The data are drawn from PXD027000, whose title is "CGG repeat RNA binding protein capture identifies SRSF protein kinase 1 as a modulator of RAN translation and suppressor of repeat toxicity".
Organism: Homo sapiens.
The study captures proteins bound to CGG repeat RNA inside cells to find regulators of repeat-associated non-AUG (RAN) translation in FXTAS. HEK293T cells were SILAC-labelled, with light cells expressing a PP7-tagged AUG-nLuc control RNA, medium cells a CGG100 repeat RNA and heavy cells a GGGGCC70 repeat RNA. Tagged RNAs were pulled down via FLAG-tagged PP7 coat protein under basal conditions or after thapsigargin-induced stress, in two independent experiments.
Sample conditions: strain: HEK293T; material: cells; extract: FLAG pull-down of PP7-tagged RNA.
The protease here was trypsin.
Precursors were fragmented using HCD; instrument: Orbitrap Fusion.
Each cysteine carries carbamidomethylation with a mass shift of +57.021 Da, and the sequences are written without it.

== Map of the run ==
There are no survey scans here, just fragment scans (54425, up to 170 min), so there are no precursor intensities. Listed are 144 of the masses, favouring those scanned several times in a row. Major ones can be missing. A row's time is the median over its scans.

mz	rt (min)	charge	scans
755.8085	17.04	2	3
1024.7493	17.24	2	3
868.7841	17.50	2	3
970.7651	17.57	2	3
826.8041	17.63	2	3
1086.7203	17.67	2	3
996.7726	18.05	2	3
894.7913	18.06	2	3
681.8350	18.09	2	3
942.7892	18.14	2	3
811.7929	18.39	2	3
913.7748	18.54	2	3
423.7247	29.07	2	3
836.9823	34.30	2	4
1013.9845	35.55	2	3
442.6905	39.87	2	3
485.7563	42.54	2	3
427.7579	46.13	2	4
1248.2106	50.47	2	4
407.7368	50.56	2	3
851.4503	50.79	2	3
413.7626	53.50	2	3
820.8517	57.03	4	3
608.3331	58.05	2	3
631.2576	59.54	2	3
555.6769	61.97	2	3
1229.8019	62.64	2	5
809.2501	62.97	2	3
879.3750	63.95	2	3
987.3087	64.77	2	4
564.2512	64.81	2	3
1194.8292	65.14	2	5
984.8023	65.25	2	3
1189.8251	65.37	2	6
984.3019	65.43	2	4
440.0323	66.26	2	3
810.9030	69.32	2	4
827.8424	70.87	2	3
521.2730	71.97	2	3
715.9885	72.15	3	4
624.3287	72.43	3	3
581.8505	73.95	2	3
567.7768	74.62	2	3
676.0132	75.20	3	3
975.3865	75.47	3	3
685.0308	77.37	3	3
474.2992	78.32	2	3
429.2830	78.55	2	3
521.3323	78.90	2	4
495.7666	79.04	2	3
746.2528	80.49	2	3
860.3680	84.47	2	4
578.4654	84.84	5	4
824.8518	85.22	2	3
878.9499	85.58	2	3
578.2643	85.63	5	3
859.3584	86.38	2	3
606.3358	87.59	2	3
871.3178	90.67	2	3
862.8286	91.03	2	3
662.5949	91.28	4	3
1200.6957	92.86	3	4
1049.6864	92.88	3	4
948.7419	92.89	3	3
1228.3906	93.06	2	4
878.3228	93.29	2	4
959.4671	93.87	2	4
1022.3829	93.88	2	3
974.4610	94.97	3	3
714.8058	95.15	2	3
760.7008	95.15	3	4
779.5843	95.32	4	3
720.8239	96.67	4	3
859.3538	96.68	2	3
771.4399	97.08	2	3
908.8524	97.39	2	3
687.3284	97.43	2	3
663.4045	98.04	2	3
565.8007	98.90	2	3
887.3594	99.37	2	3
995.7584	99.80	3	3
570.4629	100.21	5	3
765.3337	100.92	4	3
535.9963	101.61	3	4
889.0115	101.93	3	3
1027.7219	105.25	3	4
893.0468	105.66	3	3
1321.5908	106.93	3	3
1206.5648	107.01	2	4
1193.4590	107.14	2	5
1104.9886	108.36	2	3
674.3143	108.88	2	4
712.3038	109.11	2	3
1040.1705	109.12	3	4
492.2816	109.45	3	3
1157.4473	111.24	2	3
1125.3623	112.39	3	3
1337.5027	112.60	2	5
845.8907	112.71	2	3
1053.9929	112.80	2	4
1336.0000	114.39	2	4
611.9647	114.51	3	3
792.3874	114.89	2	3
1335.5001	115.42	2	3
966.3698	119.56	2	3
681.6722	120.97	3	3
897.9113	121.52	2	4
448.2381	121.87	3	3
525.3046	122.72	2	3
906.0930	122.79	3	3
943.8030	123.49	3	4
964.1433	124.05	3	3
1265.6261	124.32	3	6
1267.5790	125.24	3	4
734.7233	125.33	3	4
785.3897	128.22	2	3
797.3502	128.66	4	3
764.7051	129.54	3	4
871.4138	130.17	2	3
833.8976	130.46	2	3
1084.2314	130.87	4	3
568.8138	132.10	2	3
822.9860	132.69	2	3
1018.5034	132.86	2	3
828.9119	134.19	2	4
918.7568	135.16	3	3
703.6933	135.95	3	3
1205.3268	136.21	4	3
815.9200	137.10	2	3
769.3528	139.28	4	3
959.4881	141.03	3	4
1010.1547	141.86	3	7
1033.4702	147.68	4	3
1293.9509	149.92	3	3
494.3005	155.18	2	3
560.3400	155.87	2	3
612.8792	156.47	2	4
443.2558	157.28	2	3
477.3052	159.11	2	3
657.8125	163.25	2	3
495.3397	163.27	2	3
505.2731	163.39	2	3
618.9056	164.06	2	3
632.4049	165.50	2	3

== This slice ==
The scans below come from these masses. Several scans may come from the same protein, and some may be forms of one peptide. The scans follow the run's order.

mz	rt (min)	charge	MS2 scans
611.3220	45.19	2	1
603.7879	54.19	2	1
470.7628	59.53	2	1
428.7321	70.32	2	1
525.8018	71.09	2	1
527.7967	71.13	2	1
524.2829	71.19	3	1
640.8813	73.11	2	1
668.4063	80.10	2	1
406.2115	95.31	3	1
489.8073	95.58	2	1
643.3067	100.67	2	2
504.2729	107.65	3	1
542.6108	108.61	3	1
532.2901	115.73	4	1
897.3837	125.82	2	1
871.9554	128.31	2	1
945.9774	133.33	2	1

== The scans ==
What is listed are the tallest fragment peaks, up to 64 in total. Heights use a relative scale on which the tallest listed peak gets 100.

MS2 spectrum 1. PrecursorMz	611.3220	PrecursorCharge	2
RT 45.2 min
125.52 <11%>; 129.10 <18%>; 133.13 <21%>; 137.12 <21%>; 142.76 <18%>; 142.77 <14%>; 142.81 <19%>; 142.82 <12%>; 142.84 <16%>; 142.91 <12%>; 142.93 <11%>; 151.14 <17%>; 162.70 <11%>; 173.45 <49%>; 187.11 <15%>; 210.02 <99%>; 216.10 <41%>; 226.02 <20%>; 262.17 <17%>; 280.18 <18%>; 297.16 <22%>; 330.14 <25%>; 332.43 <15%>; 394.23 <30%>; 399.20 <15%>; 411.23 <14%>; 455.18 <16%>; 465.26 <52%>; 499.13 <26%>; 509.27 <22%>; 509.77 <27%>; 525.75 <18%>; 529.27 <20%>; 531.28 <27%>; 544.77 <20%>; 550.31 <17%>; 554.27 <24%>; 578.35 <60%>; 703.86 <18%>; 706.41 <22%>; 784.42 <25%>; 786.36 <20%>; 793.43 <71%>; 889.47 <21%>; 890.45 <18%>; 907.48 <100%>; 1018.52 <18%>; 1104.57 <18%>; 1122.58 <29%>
Interpretation: VSQNSQLANEK[Label:2H(4)]
Probability: 99%
Runners-up: none found
From: Rho-associated protein kinase 1 (ROCK1, Q13464)
Marked peaks: 133.13 (y(1)-H2O), 151.14 (y(1)), 187.11 (b(2)), 216.10 (int. SQ), 262.17 (y(2)-H2O), 280.18 (y(2)), 297.16 (b(3)-H2O), 330.14 (int. SQN), 394.23 (y(3)), 465.26 (y(4)), 509.27 (y(9)-H2O^2), 509.77 (y(9)-H2O^2+i), 578.35 (y(5)), 706.41 (y(6)), 793.43 (y(7)), 889.47 (y(8)-H2O), 890.45 (y(8)-NH3), 907.48 (y(8)), 1018.52 (y(9)-NH3), 1104.57 (y(10)-H2O), 1122.58 (y(10))

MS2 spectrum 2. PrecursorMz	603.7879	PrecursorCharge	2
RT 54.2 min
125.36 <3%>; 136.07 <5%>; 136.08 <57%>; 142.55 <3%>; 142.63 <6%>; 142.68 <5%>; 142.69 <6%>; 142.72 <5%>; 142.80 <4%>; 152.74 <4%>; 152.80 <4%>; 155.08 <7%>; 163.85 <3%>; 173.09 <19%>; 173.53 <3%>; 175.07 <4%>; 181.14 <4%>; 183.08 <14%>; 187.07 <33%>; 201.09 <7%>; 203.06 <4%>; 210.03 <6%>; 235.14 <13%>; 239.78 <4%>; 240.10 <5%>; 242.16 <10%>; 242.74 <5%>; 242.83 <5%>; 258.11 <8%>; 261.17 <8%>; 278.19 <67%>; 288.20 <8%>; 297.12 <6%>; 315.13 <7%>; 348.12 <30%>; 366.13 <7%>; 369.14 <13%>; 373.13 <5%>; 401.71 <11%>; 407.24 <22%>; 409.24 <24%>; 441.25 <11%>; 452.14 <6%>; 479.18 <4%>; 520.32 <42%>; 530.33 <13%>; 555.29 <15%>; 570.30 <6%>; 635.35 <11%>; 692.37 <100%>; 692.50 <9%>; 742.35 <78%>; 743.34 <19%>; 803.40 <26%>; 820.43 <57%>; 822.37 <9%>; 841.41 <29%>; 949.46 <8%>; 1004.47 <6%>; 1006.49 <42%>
Interpretation: EAGEQGDIEPR[Label:13C(6)]
Probability: 99%
Runners-up: none found
From: Ras GTPase-activating protein-binding protein 1 (G3BP1, Q13283)
Marked peaks: 173.09 (a(2)), 181.14 (y(1)), 183.08 (b(2)-H2O), 187.07 (int. GE), 201.09 (b(2)), 240.10 (b(3)-H2O), 258.11 (b(3)), 261.17 (y(2)-NH3), 278.19 (y(2)), 297.12 (int. GEQ-H2O), 315.13 (int. GEQ), 369.14 (b(4)-H2O), 401.71 (y(7)-H2O^2), 407.24 (y(3)), 520.32 (y(4)), 635.35 (y(5)), 692.37 (y(6)), 803.40 (y(7)-NH3), 820.43 (y(7)), 949.46 (y(8)), 1006.49 (y(9))

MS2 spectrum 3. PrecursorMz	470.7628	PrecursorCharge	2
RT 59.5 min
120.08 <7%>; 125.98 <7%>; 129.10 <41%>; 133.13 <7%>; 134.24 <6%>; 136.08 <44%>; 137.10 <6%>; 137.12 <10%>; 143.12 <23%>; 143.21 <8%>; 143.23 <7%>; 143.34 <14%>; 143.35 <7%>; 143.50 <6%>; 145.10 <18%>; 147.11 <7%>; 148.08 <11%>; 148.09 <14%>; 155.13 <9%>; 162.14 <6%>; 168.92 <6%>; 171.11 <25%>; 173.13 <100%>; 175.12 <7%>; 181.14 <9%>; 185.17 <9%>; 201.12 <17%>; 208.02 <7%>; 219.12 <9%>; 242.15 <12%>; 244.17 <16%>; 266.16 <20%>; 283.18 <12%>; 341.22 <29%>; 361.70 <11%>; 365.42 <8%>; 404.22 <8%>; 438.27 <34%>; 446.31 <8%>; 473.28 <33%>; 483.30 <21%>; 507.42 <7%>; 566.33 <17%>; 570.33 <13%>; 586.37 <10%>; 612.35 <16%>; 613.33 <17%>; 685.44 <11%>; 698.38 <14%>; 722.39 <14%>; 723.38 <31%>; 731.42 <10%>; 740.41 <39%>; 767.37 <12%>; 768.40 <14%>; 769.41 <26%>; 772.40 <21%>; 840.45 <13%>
Interpretation: SLQESLQK[Label:13C(6)15N(2)]
Probability: 99%
Runners-up: none found
From: Rho-associated protein kinase 1 (ROCK1, Q13464)
Marked peaks: 137.12 (y(1)-H2O), 155.13 (y(1)), 173.13 (a(2)), 201.12 (b(2)), 266.16 (y(2)-NH3), 283.18 (y(2)), 361.70 (y(6)-H2O^2), 483.30 (y(4)), 612.35 (y(5)), 722.39 (y(6)-H2O), 723.38 (y(6)-NH3), 740.41 (y(6)), 768.40 (b(7)-H2O)

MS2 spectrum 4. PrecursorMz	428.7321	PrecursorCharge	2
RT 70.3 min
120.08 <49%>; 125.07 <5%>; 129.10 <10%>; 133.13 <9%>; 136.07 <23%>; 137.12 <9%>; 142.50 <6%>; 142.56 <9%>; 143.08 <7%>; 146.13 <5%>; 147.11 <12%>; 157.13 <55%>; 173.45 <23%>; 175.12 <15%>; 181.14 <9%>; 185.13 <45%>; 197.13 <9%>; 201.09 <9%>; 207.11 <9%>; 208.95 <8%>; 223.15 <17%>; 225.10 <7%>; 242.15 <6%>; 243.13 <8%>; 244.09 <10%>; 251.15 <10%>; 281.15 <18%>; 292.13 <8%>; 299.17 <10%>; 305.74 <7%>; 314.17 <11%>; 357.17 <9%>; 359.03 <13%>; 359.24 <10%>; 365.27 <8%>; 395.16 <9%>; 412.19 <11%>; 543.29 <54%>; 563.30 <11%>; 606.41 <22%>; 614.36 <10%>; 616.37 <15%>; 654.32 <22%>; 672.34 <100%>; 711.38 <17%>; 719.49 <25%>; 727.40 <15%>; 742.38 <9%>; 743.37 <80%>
Interpretation: LAEIMNR[Label:13C(6)15N(4)]
Probability: 95%
Runners-up: none found
From: Rho-associated protein kinase 1 (ROCK1, Q13464) (or a close relative)
Marked peaks: 157.13 (a(2)), 185.13 (b(2)), 201.09 (int. AE), 243.13 (int. EI), 299.17 (y(2)), 314.17 (b(3)), 543.29 (y(4)), 654.32 (b(6)-H2O), 672.34 (b(6)), 743.37 (y(6))

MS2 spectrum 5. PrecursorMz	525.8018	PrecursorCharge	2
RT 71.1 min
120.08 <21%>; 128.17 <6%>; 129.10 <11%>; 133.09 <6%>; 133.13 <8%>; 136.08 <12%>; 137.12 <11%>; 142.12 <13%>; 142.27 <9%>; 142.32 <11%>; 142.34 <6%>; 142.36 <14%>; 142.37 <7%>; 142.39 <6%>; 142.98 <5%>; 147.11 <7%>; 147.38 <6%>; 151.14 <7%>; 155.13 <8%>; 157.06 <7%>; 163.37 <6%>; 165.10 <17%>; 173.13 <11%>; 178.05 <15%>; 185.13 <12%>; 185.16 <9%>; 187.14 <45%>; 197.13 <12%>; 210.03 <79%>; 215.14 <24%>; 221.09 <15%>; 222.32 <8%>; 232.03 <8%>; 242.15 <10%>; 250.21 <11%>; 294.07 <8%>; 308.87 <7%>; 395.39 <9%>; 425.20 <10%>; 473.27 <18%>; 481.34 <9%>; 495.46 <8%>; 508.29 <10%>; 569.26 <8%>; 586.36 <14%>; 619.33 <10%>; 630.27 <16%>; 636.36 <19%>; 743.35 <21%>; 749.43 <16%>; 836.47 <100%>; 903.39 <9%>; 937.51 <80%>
Interpretation: ITSLQEEVK[Label:2H(4)]
Probability: 99%
Runners-up: none found
From: Rho-associated protein kinase 1 (ROCK1, Q13464)
Marked peaks: 133.13 (y(1)-H2O), 151.14 (y(1)), 187.14 (a(2)), 197.13 (b(2)-H2O), 215.14 (b(2)), 250.21 (y(2)), 508.29 (y(4)), 619.33 (y(5)-NH3), 636.36 (y(5)), 749.43 (y(6)), 836.47 (y(7)), 937.51 (y(8))

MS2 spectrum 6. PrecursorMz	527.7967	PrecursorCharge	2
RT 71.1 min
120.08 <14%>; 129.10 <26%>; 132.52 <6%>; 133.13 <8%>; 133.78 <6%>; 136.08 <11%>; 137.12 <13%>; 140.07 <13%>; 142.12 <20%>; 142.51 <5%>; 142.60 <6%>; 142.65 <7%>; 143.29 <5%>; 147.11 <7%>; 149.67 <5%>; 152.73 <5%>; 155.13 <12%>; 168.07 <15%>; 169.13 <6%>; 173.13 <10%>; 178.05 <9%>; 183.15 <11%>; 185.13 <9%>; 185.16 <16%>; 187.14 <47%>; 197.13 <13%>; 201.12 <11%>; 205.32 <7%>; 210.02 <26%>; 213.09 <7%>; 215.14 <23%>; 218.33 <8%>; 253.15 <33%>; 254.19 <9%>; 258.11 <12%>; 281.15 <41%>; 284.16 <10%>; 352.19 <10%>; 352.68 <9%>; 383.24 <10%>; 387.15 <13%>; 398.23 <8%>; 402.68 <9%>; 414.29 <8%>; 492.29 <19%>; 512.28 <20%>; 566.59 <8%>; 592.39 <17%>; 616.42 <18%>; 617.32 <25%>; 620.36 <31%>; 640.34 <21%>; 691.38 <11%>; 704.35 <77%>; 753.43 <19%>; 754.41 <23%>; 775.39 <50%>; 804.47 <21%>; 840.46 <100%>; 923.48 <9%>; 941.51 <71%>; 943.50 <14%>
Relative to scan 5, the neutral mass is about 3.99 Da heavier. Recurring here: that scan's b(2). Moved by the same mass: scan 5's y(1) to 155.13, y(2) to 254.19, y(4) to 512.28, y(5) to 640.34, y(6) to 753.43.
Interpretation: ITSLQEEVK[Label:13C(6)15N(2)]
Probability: 99%
Runners-up: none found
From: Rho-associated protein kinase 1 (ROCK1, Q13464)
Marked peaks: 137.12 (y(1)-H2O), 155.13 (y(1)), 187.14 (a(2)), 197.13 (b(2)-H2O), 215.14 (b(2)), 254.19 (y(2)), 284.16 (b(3)-H2O), 383.24 (y(3)), 387.15 (int. QEE), 512.28 (y(4)), 640.34 (y(5)), 753.43 (y(6)), 840.46 (y(7)), 923.48 (y(8)-H2O), 941.51 (y(8))

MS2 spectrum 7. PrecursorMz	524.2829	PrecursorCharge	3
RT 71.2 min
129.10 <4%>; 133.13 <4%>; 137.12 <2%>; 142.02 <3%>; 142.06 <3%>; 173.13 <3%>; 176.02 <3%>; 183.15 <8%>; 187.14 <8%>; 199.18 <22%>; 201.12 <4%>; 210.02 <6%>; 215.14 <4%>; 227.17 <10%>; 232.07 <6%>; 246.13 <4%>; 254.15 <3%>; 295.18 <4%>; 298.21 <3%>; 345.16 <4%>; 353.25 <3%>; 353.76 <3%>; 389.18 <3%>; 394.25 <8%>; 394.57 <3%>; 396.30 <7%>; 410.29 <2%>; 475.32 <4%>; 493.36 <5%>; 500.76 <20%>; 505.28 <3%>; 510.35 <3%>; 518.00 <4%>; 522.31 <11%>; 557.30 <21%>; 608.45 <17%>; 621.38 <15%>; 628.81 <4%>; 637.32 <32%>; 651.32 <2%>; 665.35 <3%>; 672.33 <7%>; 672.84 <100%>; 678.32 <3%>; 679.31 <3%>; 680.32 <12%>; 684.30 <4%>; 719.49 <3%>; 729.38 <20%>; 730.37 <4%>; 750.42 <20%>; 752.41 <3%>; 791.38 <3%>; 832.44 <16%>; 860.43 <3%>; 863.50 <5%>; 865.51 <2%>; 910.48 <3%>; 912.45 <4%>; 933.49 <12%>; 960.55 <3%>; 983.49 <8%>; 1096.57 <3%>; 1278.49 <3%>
Interpretation: LLACIASR[Label:13C(6)]PGQCGR[Label:13C(6)]
Probability: 90%
Runners-up: none found
From: Small ribosomal subunit protein eS8 (RPS8, P62241)
Marked peaks: 199.18 (a(2)), 227.17 (b(2)), 232.07 (int. AC), 298.21 (b(3)), 345.16 (int. LAC), 500.76 (y(9)^2), 557.30 (y(10)^2), 628.81 (y(11)-NH3^2), 637.32 (y(11)^2), 672.84 (y(12)^2), 680.32 (y(6)), 729.38 (y(13)^2), 912.45 (y(8)-NH3), 983.49 (y(9)-NH3), 1096.57 (y(10)-NH3)

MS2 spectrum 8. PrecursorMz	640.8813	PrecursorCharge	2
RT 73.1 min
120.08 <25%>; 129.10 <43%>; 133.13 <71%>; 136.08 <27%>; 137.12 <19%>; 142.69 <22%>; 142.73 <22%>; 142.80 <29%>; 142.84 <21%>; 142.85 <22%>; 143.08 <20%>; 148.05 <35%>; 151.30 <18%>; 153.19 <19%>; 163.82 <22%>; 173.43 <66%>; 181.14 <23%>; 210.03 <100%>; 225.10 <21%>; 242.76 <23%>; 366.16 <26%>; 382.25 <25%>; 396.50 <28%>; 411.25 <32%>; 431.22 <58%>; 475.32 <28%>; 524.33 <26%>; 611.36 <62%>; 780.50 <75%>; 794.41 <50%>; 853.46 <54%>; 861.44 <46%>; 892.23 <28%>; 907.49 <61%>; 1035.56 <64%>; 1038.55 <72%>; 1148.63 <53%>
Interpretation: K[Label:2H(4)]LQLELNQER[Label:13C(6)]
Probability: 99%
Runners-up: none found
From: Rho-associated protein kinase 1 (ROCK1, Q13464)
Marked peaks: 181.14 (y(1)), 794.41 (y(6)), 907.49 (y(7)), 1035.56 (y(8)), 1148.63 (y(9))

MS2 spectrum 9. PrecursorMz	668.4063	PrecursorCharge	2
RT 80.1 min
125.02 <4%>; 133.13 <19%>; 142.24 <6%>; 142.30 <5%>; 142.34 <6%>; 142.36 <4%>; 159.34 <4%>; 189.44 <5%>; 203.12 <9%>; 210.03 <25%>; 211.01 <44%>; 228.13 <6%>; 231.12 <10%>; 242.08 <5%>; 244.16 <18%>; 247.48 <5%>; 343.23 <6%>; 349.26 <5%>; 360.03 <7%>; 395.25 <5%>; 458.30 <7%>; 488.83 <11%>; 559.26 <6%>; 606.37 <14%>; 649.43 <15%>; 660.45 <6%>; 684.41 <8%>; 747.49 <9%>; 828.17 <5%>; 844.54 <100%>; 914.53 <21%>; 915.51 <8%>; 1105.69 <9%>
Interpretation: VMEK[Label:2H(4)]PSPLLVGR[Label:13C(6)]
Probability: 85%
Runners-up: none found
From: Ras GTPase-activating protein-binding protein 1 (G3BP1, Q13283) (or a close relative)
Marked peaks: 203.12 (a(2)), 231.12 (b(2)), 488.83 (y(9)^2), 660.45 (y(6)), 747.49 (y(7)), 844.54 (y(8)), 1105.69 (y(10))

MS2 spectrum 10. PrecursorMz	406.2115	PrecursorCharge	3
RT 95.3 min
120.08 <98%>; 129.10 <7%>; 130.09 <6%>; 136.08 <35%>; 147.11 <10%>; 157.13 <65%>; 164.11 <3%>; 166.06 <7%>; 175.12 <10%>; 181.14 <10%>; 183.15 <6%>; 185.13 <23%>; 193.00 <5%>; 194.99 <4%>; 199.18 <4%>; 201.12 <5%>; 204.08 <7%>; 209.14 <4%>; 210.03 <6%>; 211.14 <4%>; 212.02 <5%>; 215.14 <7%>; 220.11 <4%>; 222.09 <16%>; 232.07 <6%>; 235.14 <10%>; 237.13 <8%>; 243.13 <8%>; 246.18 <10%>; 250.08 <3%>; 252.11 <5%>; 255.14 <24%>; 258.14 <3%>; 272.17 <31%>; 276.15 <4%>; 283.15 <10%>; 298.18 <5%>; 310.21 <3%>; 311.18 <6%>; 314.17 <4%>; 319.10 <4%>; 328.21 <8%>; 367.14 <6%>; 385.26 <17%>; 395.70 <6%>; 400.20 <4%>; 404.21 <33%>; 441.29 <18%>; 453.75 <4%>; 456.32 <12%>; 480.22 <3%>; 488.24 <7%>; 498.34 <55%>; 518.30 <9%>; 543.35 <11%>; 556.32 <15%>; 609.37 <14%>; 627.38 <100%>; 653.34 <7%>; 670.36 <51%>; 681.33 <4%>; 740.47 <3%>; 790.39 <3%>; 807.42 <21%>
Interpretation: FYVHNDIFR[Label:13C(6)]
Probability: 99%
Runners-up: none found
From: Ras GTPase-activating protein-binding protein 1 (G3BP1, Q13283)
Marked peaks: 120.08 (immonium F), 136.08 (immonium Y), 164.11 (y(1)-NH3), 181.14 (y(1)), 283.15 (a(2)), 311.18 (y(2)-NH3), 328.21 (y(2)), 367.14 (int. HND), 395.70 (y(6)-NH3^2), 400.20 (int. YVH), 404.21 (y(6)^2), 441.29 (y(3)), 453.75 (y(7)^2), 480.22 (int. HNDI), 556.32 (y(4)), 653.34 (y(5)-NH3), 670.36 (y(5)), 790.39 (y(6)-NH3), 807.42 (y(6))

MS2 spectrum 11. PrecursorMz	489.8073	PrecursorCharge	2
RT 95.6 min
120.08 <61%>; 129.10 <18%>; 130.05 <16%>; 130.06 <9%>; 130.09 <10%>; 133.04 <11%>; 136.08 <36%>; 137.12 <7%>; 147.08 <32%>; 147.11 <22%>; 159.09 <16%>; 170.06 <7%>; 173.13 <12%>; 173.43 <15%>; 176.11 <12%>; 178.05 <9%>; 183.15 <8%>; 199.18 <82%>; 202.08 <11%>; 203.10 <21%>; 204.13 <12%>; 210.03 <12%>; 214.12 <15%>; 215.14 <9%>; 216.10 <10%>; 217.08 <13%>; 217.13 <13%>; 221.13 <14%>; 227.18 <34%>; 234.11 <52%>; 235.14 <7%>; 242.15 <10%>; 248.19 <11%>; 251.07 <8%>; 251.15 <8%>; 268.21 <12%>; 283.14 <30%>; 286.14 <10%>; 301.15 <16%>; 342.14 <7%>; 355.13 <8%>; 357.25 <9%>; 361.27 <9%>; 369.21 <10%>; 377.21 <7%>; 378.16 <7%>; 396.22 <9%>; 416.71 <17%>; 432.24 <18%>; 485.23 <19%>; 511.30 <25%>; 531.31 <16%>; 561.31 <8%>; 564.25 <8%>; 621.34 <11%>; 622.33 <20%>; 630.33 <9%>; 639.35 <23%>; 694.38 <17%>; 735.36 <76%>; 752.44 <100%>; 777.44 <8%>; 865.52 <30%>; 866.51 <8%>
Interpretation: LLLQNELK[Label:13C(6)15N(2)]
Probability: 99%
Runners-up: none found
From: Rho-associated protein kinase 1 (ROCK1, Q13464)
Marked peaks: 137.12 (y(1)-H2O), 199.18 (a(2)), 227.18 (b(2)), 268.21 (y(2)), 511.30 (y(4)), 621.34 (y(5)-H2O), 622.33 (y(5)-NH3), 639.35 (y(5)), 694.38 (b(6)-NH3), 752.44 (y(6)), 865.52 (y(7))

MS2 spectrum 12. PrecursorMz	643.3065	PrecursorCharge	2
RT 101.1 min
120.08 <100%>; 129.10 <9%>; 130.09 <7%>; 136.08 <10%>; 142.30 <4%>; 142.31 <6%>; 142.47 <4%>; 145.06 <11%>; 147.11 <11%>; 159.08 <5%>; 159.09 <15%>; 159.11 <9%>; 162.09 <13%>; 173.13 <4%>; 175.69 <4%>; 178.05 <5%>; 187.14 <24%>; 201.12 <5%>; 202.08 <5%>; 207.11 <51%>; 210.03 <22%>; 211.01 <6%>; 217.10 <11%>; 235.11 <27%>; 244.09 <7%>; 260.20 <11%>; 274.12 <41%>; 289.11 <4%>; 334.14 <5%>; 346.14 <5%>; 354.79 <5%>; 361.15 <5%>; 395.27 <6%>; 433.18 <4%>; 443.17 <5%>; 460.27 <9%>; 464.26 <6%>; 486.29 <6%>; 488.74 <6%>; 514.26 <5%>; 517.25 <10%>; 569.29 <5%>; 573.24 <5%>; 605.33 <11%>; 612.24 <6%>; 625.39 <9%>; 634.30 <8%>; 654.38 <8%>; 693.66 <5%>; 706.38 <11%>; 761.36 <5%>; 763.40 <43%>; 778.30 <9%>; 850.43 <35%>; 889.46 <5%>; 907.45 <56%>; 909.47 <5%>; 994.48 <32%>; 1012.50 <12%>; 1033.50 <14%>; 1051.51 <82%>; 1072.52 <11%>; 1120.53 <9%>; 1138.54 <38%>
Interpretation: unidentified

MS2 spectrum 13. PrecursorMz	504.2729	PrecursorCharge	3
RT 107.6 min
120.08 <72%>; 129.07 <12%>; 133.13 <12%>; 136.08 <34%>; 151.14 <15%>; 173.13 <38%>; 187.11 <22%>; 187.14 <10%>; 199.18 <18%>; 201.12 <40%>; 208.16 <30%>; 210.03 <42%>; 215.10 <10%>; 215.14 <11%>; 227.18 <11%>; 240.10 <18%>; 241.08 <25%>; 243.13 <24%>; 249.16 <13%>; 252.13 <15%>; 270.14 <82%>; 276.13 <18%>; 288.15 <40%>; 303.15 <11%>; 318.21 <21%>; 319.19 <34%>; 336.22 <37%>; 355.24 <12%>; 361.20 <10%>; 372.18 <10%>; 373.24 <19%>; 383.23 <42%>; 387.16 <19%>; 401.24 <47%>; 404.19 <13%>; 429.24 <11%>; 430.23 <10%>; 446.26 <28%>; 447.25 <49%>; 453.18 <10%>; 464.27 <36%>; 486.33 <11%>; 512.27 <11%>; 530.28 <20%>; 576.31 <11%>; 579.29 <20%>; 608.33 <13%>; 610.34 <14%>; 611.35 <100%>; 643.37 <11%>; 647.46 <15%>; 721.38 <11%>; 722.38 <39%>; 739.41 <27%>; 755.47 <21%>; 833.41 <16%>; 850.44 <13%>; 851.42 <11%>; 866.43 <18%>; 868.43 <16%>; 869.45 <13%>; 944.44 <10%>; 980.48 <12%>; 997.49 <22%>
Interpretation: ISSLLEEQFQQGK[Label:2H(4)]
Probability: 99%
Runners-up: none found
From: Small ribosomal subunit protein eS8 (RPS8, P62241)
Marked peaks: 120.08 (immonium F), 133.13 (y(1)-H2O), 151.14 (y(1)), 173.13 (a(2)), 199.18 (int. LL-CO), 201.12 (b(2)), 208.16 (y(2)), 215.14 (int. LE-CO), 227.18 (int. LL), 243.13 (int. LE), 270.14 (b(3)-H2O), 276.13 (int. QF), 288.15 (b(3)), 318.21 (y(3)-H2O), 319.19 (y(3)-NH3), 336.22 (y(3)), 372.18 (int. LEE), 373.24 (a(4)), 383.23 (b(4)-H2O), 401.24 (b(4)), 404.19 (int. QFQ), 446.26 (y(4)-H2O), 447.25 (y(4)-NH3), 464.27 (y(4)), 611.35 (y(5)), 643.37 (b(6)), 722.38 (y(6)-NH3), 739.41 (y(6)), 850.44 (y(7)-H2O), 851.42 (y(7)-NH3), 980.48 (y(8)-NH3), 997.49 (y(8))

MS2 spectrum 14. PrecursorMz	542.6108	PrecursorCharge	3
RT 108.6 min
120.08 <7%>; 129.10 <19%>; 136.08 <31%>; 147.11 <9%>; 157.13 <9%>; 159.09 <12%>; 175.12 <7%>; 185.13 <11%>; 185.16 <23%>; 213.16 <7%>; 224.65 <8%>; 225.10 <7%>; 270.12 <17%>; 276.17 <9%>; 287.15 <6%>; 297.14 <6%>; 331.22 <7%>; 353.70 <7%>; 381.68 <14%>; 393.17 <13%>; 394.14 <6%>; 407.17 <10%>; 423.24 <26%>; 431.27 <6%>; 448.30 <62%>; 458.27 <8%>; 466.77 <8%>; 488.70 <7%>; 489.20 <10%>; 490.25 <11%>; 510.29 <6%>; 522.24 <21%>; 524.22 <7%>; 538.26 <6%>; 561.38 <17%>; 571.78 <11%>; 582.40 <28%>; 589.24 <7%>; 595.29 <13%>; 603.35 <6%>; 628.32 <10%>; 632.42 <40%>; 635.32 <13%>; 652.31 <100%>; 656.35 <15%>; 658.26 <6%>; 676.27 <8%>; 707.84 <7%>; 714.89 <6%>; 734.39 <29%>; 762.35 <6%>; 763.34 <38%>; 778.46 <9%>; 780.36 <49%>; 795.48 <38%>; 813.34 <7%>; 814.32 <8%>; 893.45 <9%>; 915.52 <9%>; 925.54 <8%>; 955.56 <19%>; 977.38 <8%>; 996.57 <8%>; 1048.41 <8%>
Interpretation: QWYESHYALPLGR[Label:13C(6)]
Probability: 99%
Runners-up: none found
From: Small ribosomal subunit protein eS8 (RPS8, P62241)
Marked peaks: 136.08 (immonium Y), 159.09 (immonium W), 224.65 (y(4)^2), 287.15 (a(2)), 297.14 (b(2)-H2O), 407.17 (b(6)-H2O^2), 431.27 (y(4)-NH3), 448.30 (y(4)), 466.77 (y(8)^2), 488.70 (b(7)-H2O^2), 510.29 (y(9)^2), 524.22 (b(8)-H2O^2), 561.38 (y(5)), 589.24 (b(4)-H2O), 632.42 (y(6)), 656.35 (y(11)^2), 676.27 (b(5)-H2O), 778.46 (y(7)-NH3), 795.48 (y(7)), 813.34 (b(6)-H2O), 814.32 (b(6)-NH3), 915.52 (y(8)-NH3), 977.38 (b(7)-NH3), 1048.41 (b(8)-NH3)

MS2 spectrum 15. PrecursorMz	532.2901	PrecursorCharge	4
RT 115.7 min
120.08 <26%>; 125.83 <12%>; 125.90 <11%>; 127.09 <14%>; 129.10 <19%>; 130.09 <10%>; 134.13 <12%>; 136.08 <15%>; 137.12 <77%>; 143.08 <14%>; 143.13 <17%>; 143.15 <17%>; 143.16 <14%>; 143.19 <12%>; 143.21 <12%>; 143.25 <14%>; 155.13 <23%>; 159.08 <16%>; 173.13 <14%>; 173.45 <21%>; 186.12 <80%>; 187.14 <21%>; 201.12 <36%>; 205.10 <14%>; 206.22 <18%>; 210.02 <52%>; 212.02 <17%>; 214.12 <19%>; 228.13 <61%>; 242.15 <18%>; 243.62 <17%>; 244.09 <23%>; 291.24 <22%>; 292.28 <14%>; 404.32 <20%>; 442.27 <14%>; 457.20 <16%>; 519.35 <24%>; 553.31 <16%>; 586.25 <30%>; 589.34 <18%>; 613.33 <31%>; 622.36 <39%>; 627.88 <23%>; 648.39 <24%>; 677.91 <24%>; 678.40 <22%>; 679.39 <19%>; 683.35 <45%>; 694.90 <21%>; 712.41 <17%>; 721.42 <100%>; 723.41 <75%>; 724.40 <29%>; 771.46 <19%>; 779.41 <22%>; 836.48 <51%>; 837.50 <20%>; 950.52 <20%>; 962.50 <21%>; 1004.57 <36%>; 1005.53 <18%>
Interpretation: NVENEVSTLK[Label:13C(6)15N(2)]DQLEDLK[Label:13C(6)15N(2)]K[Label:13C(6)15N(2)]
Probability: 99%
Runners-up: none found
From: Rho-associated protein kinase 1 (ROCK1, Q13464)
Marked peaks: 137.12 (y(1)-H2O), 155.13 (y(1)), 186.12 (a(2)), 214.12 (b(2)), 291.24 (y(2)), 404.32 (y(3)), 457.20 (b(4)), 519.35 (y(4)), 586.25 (b(5)), 648.39 (y(5)), 677.91 (y(11)^2), 683.35 (b(12)^2), 712.41 (y(12)-H2O^2), 721.42 (y(12)^2), 1004.57 (y(8))

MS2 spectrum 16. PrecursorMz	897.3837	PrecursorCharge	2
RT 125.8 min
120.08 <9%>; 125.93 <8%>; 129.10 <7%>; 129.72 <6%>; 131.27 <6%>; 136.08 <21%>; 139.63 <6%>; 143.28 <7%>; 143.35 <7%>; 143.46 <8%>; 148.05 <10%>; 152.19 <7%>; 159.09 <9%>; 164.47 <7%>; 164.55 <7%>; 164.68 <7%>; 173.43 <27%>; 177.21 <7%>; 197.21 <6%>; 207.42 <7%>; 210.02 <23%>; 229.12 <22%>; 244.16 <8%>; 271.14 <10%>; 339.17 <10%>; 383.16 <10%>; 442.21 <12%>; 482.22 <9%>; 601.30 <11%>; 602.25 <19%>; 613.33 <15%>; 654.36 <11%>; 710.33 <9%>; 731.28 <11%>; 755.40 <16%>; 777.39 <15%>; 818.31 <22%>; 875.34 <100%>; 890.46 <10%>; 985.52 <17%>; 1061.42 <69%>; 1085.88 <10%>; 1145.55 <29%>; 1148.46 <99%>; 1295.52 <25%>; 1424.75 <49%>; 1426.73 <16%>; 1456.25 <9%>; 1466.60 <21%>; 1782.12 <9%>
Interpretation: LDVGNFSWGSECCTR[Label:13C(6)]
Probability: 99%
Runners-up: none found
From: Small ribosomal subunit protein eS8 (RPS8, P62241)
Marked peaks: 120.08 (immonium F), 159.09 (immonium W), 229.12 (b(2)), 271.14 (int. VGN), 442.21 (y(3)), 482.22 (b(5)-NH3), 602.25 (y(4)), 731.28 (y(5)), 818.31 (y(6)), 875.34 (y(7)), 1061.42 (y(8)), 1148.46 (y(9)), 1295.52 (y(10)), 1466.60 (y(12))

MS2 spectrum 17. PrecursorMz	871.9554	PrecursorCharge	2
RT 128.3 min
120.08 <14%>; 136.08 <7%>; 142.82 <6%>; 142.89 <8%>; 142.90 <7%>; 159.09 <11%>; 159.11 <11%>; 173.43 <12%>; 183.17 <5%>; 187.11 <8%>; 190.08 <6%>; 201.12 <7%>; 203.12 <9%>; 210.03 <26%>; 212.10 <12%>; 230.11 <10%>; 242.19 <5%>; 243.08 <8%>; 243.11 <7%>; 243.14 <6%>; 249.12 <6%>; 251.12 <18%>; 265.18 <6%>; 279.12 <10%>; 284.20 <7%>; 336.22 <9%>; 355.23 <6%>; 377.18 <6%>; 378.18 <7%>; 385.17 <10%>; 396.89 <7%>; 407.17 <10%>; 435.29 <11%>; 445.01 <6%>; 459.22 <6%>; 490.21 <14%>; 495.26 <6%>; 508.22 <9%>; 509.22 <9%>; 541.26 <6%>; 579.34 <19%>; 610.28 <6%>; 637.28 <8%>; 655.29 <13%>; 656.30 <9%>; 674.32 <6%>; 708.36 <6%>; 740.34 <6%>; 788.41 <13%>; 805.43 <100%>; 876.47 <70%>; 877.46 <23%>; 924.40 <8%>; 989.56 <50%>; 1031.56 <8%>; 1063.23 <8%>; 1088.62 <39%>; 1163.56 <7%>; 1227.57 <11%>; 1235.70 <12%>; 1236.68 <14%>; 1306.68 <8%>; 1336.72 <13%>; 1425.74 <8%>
Interpretation: FMQTFVLAPEGSVANK[Label:2H(4)]
Probability: 99%
Runners-up: none found
From: Ras GTPase-activating protein-binding protein 1 (G3BP1, Q13283)
Marked peaks: 120.08 (immonium F), 159.11 (int. SV-CO), 187.11 (int. SV), 212.10 (int. QT-H2O), 230.11 (int. QT), 249.12 (int. TF), 251.12 (a(2)), 265.18 (y(2)), 279.12 (b(2)), 284.20 (int. VLA), 336.22 (y(3)), 377.18 (int. QTF), 407.17 (b(3)), 435.29 (y(4)), 490.21 (b(4)-H2O), 508.22 (b(4)), 579.34 (y(6)), 637.28 (b(5)-H2O), 655.29 (b(5)), 788.41 (y(8)-NH3), 805.43 (y(8)), 876.47 (y(9)), 989.56 (y(10)), 1088.62 (y(11)), 1235.70 (y(12))

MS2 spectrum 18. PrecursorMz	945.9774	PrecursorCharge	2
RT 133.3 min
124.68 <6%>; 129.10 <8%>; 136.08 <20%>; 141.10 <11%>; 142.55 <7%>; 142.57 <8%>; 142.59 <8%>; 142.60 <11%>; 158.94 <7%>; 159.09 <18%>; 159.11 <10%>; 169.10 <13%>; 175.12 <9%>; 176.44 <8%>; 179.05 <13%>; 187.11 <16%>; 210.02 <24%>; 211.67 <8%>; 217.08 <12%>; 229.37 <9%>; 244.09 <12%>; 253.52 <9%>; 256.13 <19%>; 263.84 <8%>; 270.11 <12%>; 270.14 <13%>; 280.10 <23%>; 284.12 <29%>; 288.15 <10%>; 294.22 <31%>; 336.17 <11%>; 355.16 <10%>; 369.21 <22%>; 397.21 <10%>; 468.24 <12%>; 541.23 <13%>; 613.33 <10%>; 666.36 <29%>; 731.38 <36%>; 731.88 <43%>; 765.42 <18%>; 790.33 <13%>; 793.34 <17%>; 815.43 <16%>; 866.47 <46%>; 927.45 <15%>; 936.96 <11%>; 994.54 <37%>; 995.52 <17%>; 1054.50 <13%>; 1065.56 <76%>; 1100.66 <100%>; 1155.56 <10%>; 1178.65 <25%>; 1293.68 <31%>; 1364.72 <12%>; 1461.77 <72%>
Interpretation: SSSPAPADIAQTVQEDLR[Label:13C(6)]
Probability: 99%
Runners-up: none found
From: Ras GTPase-activating protein-binding protein 1 (G3BP1, Q13283)
Marked peaks: 141.10 (int. PA-CO), 169.10 (int. PA), 244.09 (b(3)-H2O), 256.13 (int. SPA), 284.12 (int. PAD), 294.22 (y(2)), 397.21 (int. PADI), 666.36 (y(5)), 731.38 (y(13)^2), 731.88 (y(13)^2+i), 765.42 (y(6)), 815.43 (y(15)^2), 866.47 (y(7)), 936.96 (prec-H2O^2), 994.54 (y(8)), 1065.56 (y(9)), 1178.65 (y(10)), 1293.68 (y(11)), 1364.72 (y(12)), 1461.77 (y(13))

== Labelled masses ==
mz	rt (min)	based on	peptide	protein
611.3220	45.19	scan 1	VSQNSQLANEK[Label:2H(4)]	ROCK1
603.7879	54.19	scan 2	EAGEQGDIEPR[Label:13C(6)]	G3BP1
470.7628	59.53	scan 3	SLQESLQK[Label:13C(6)15N(2)]	ROCK1
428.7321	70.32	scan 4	LAEIMNR[Label:13C(6)15N(4)]	ROCK1 (or a close relative)
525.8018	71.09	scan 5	ITSLQEEVK[Label:2H(4)]	ROCK1
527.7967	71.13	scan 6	ITSLQEEVK[Label:13C(6)15N(2)]	ROCK1
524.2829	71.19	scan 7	LLACIASR[Label:13C(6)]PGQCGR[Label:13C(6)]	RPS8
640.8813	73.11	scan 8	K[Label:2H(4)]LQLELNQER[Label:13C(6)]	ROCK1
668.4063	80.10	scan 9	VMEK[Label:2H(4)]PSPLLVGR[Label:13C(6)]	G3BP1 (or a close relative)
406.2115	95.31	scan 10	FYVHNDIFR[Label:13C(6)]	G3BP1
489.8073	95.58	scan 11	LLLQNELK[Label:13C(6)15N(2)]	ROCK1
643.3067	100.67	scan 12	unknown	-
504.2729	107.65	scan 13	ISSLLEEQFQQGK[Label:2H(4)]	RPS8
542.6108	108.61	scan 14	QWYESHYALPLGR[Label:13C(6)]	RPS8
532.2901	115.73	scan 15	NVENEVSTLK[Label:13C(6)15N(2)]DQLEDLK[Label:13C(6)15N(2)]K[Label:13C(6)15N(2)]	ROCK1
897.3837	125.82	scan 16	LDVGNFSWGSECCTR[Label:13C(6)]	RPS8
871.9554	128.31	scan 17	FMQTFVLAPEGSVANK[Label:2H(4)]	G3BP1
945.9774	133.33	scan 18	SSSPAPADIAQTVQEDLR[Label:13C(6)]	G3BP1

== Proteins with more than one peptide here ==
- Scans 1, 3, 4, 5, 6, 8, 11 and 15: 7 peptides of Rho-associated protein kinase 1 (ROCK1, Q13464). These scans cover residues 423-430, 511-539, 631-639, 784-791, 1006-1012 and 1036-1045 of its 1354 residues. 1 of the peptides could also come from a close relative.
- Scans 2, 9, 10, 17 and 18: 5 peptides of Ras GTPase-activating protein-binding protein 1 (G3BP1, Q13283). These scans cover residues 2-13, 108-132, 230-247 and 321-331 of its 466 residues. 1 of the peptides could also come from a close relative.
- Scans 7, 13, 14 and 16: 4 peptides of Small ribosomal subunit protein eS8 (RPS8, P62241). These scans cover residues 60-74, 111-123 and 158-184 of its 208 residues.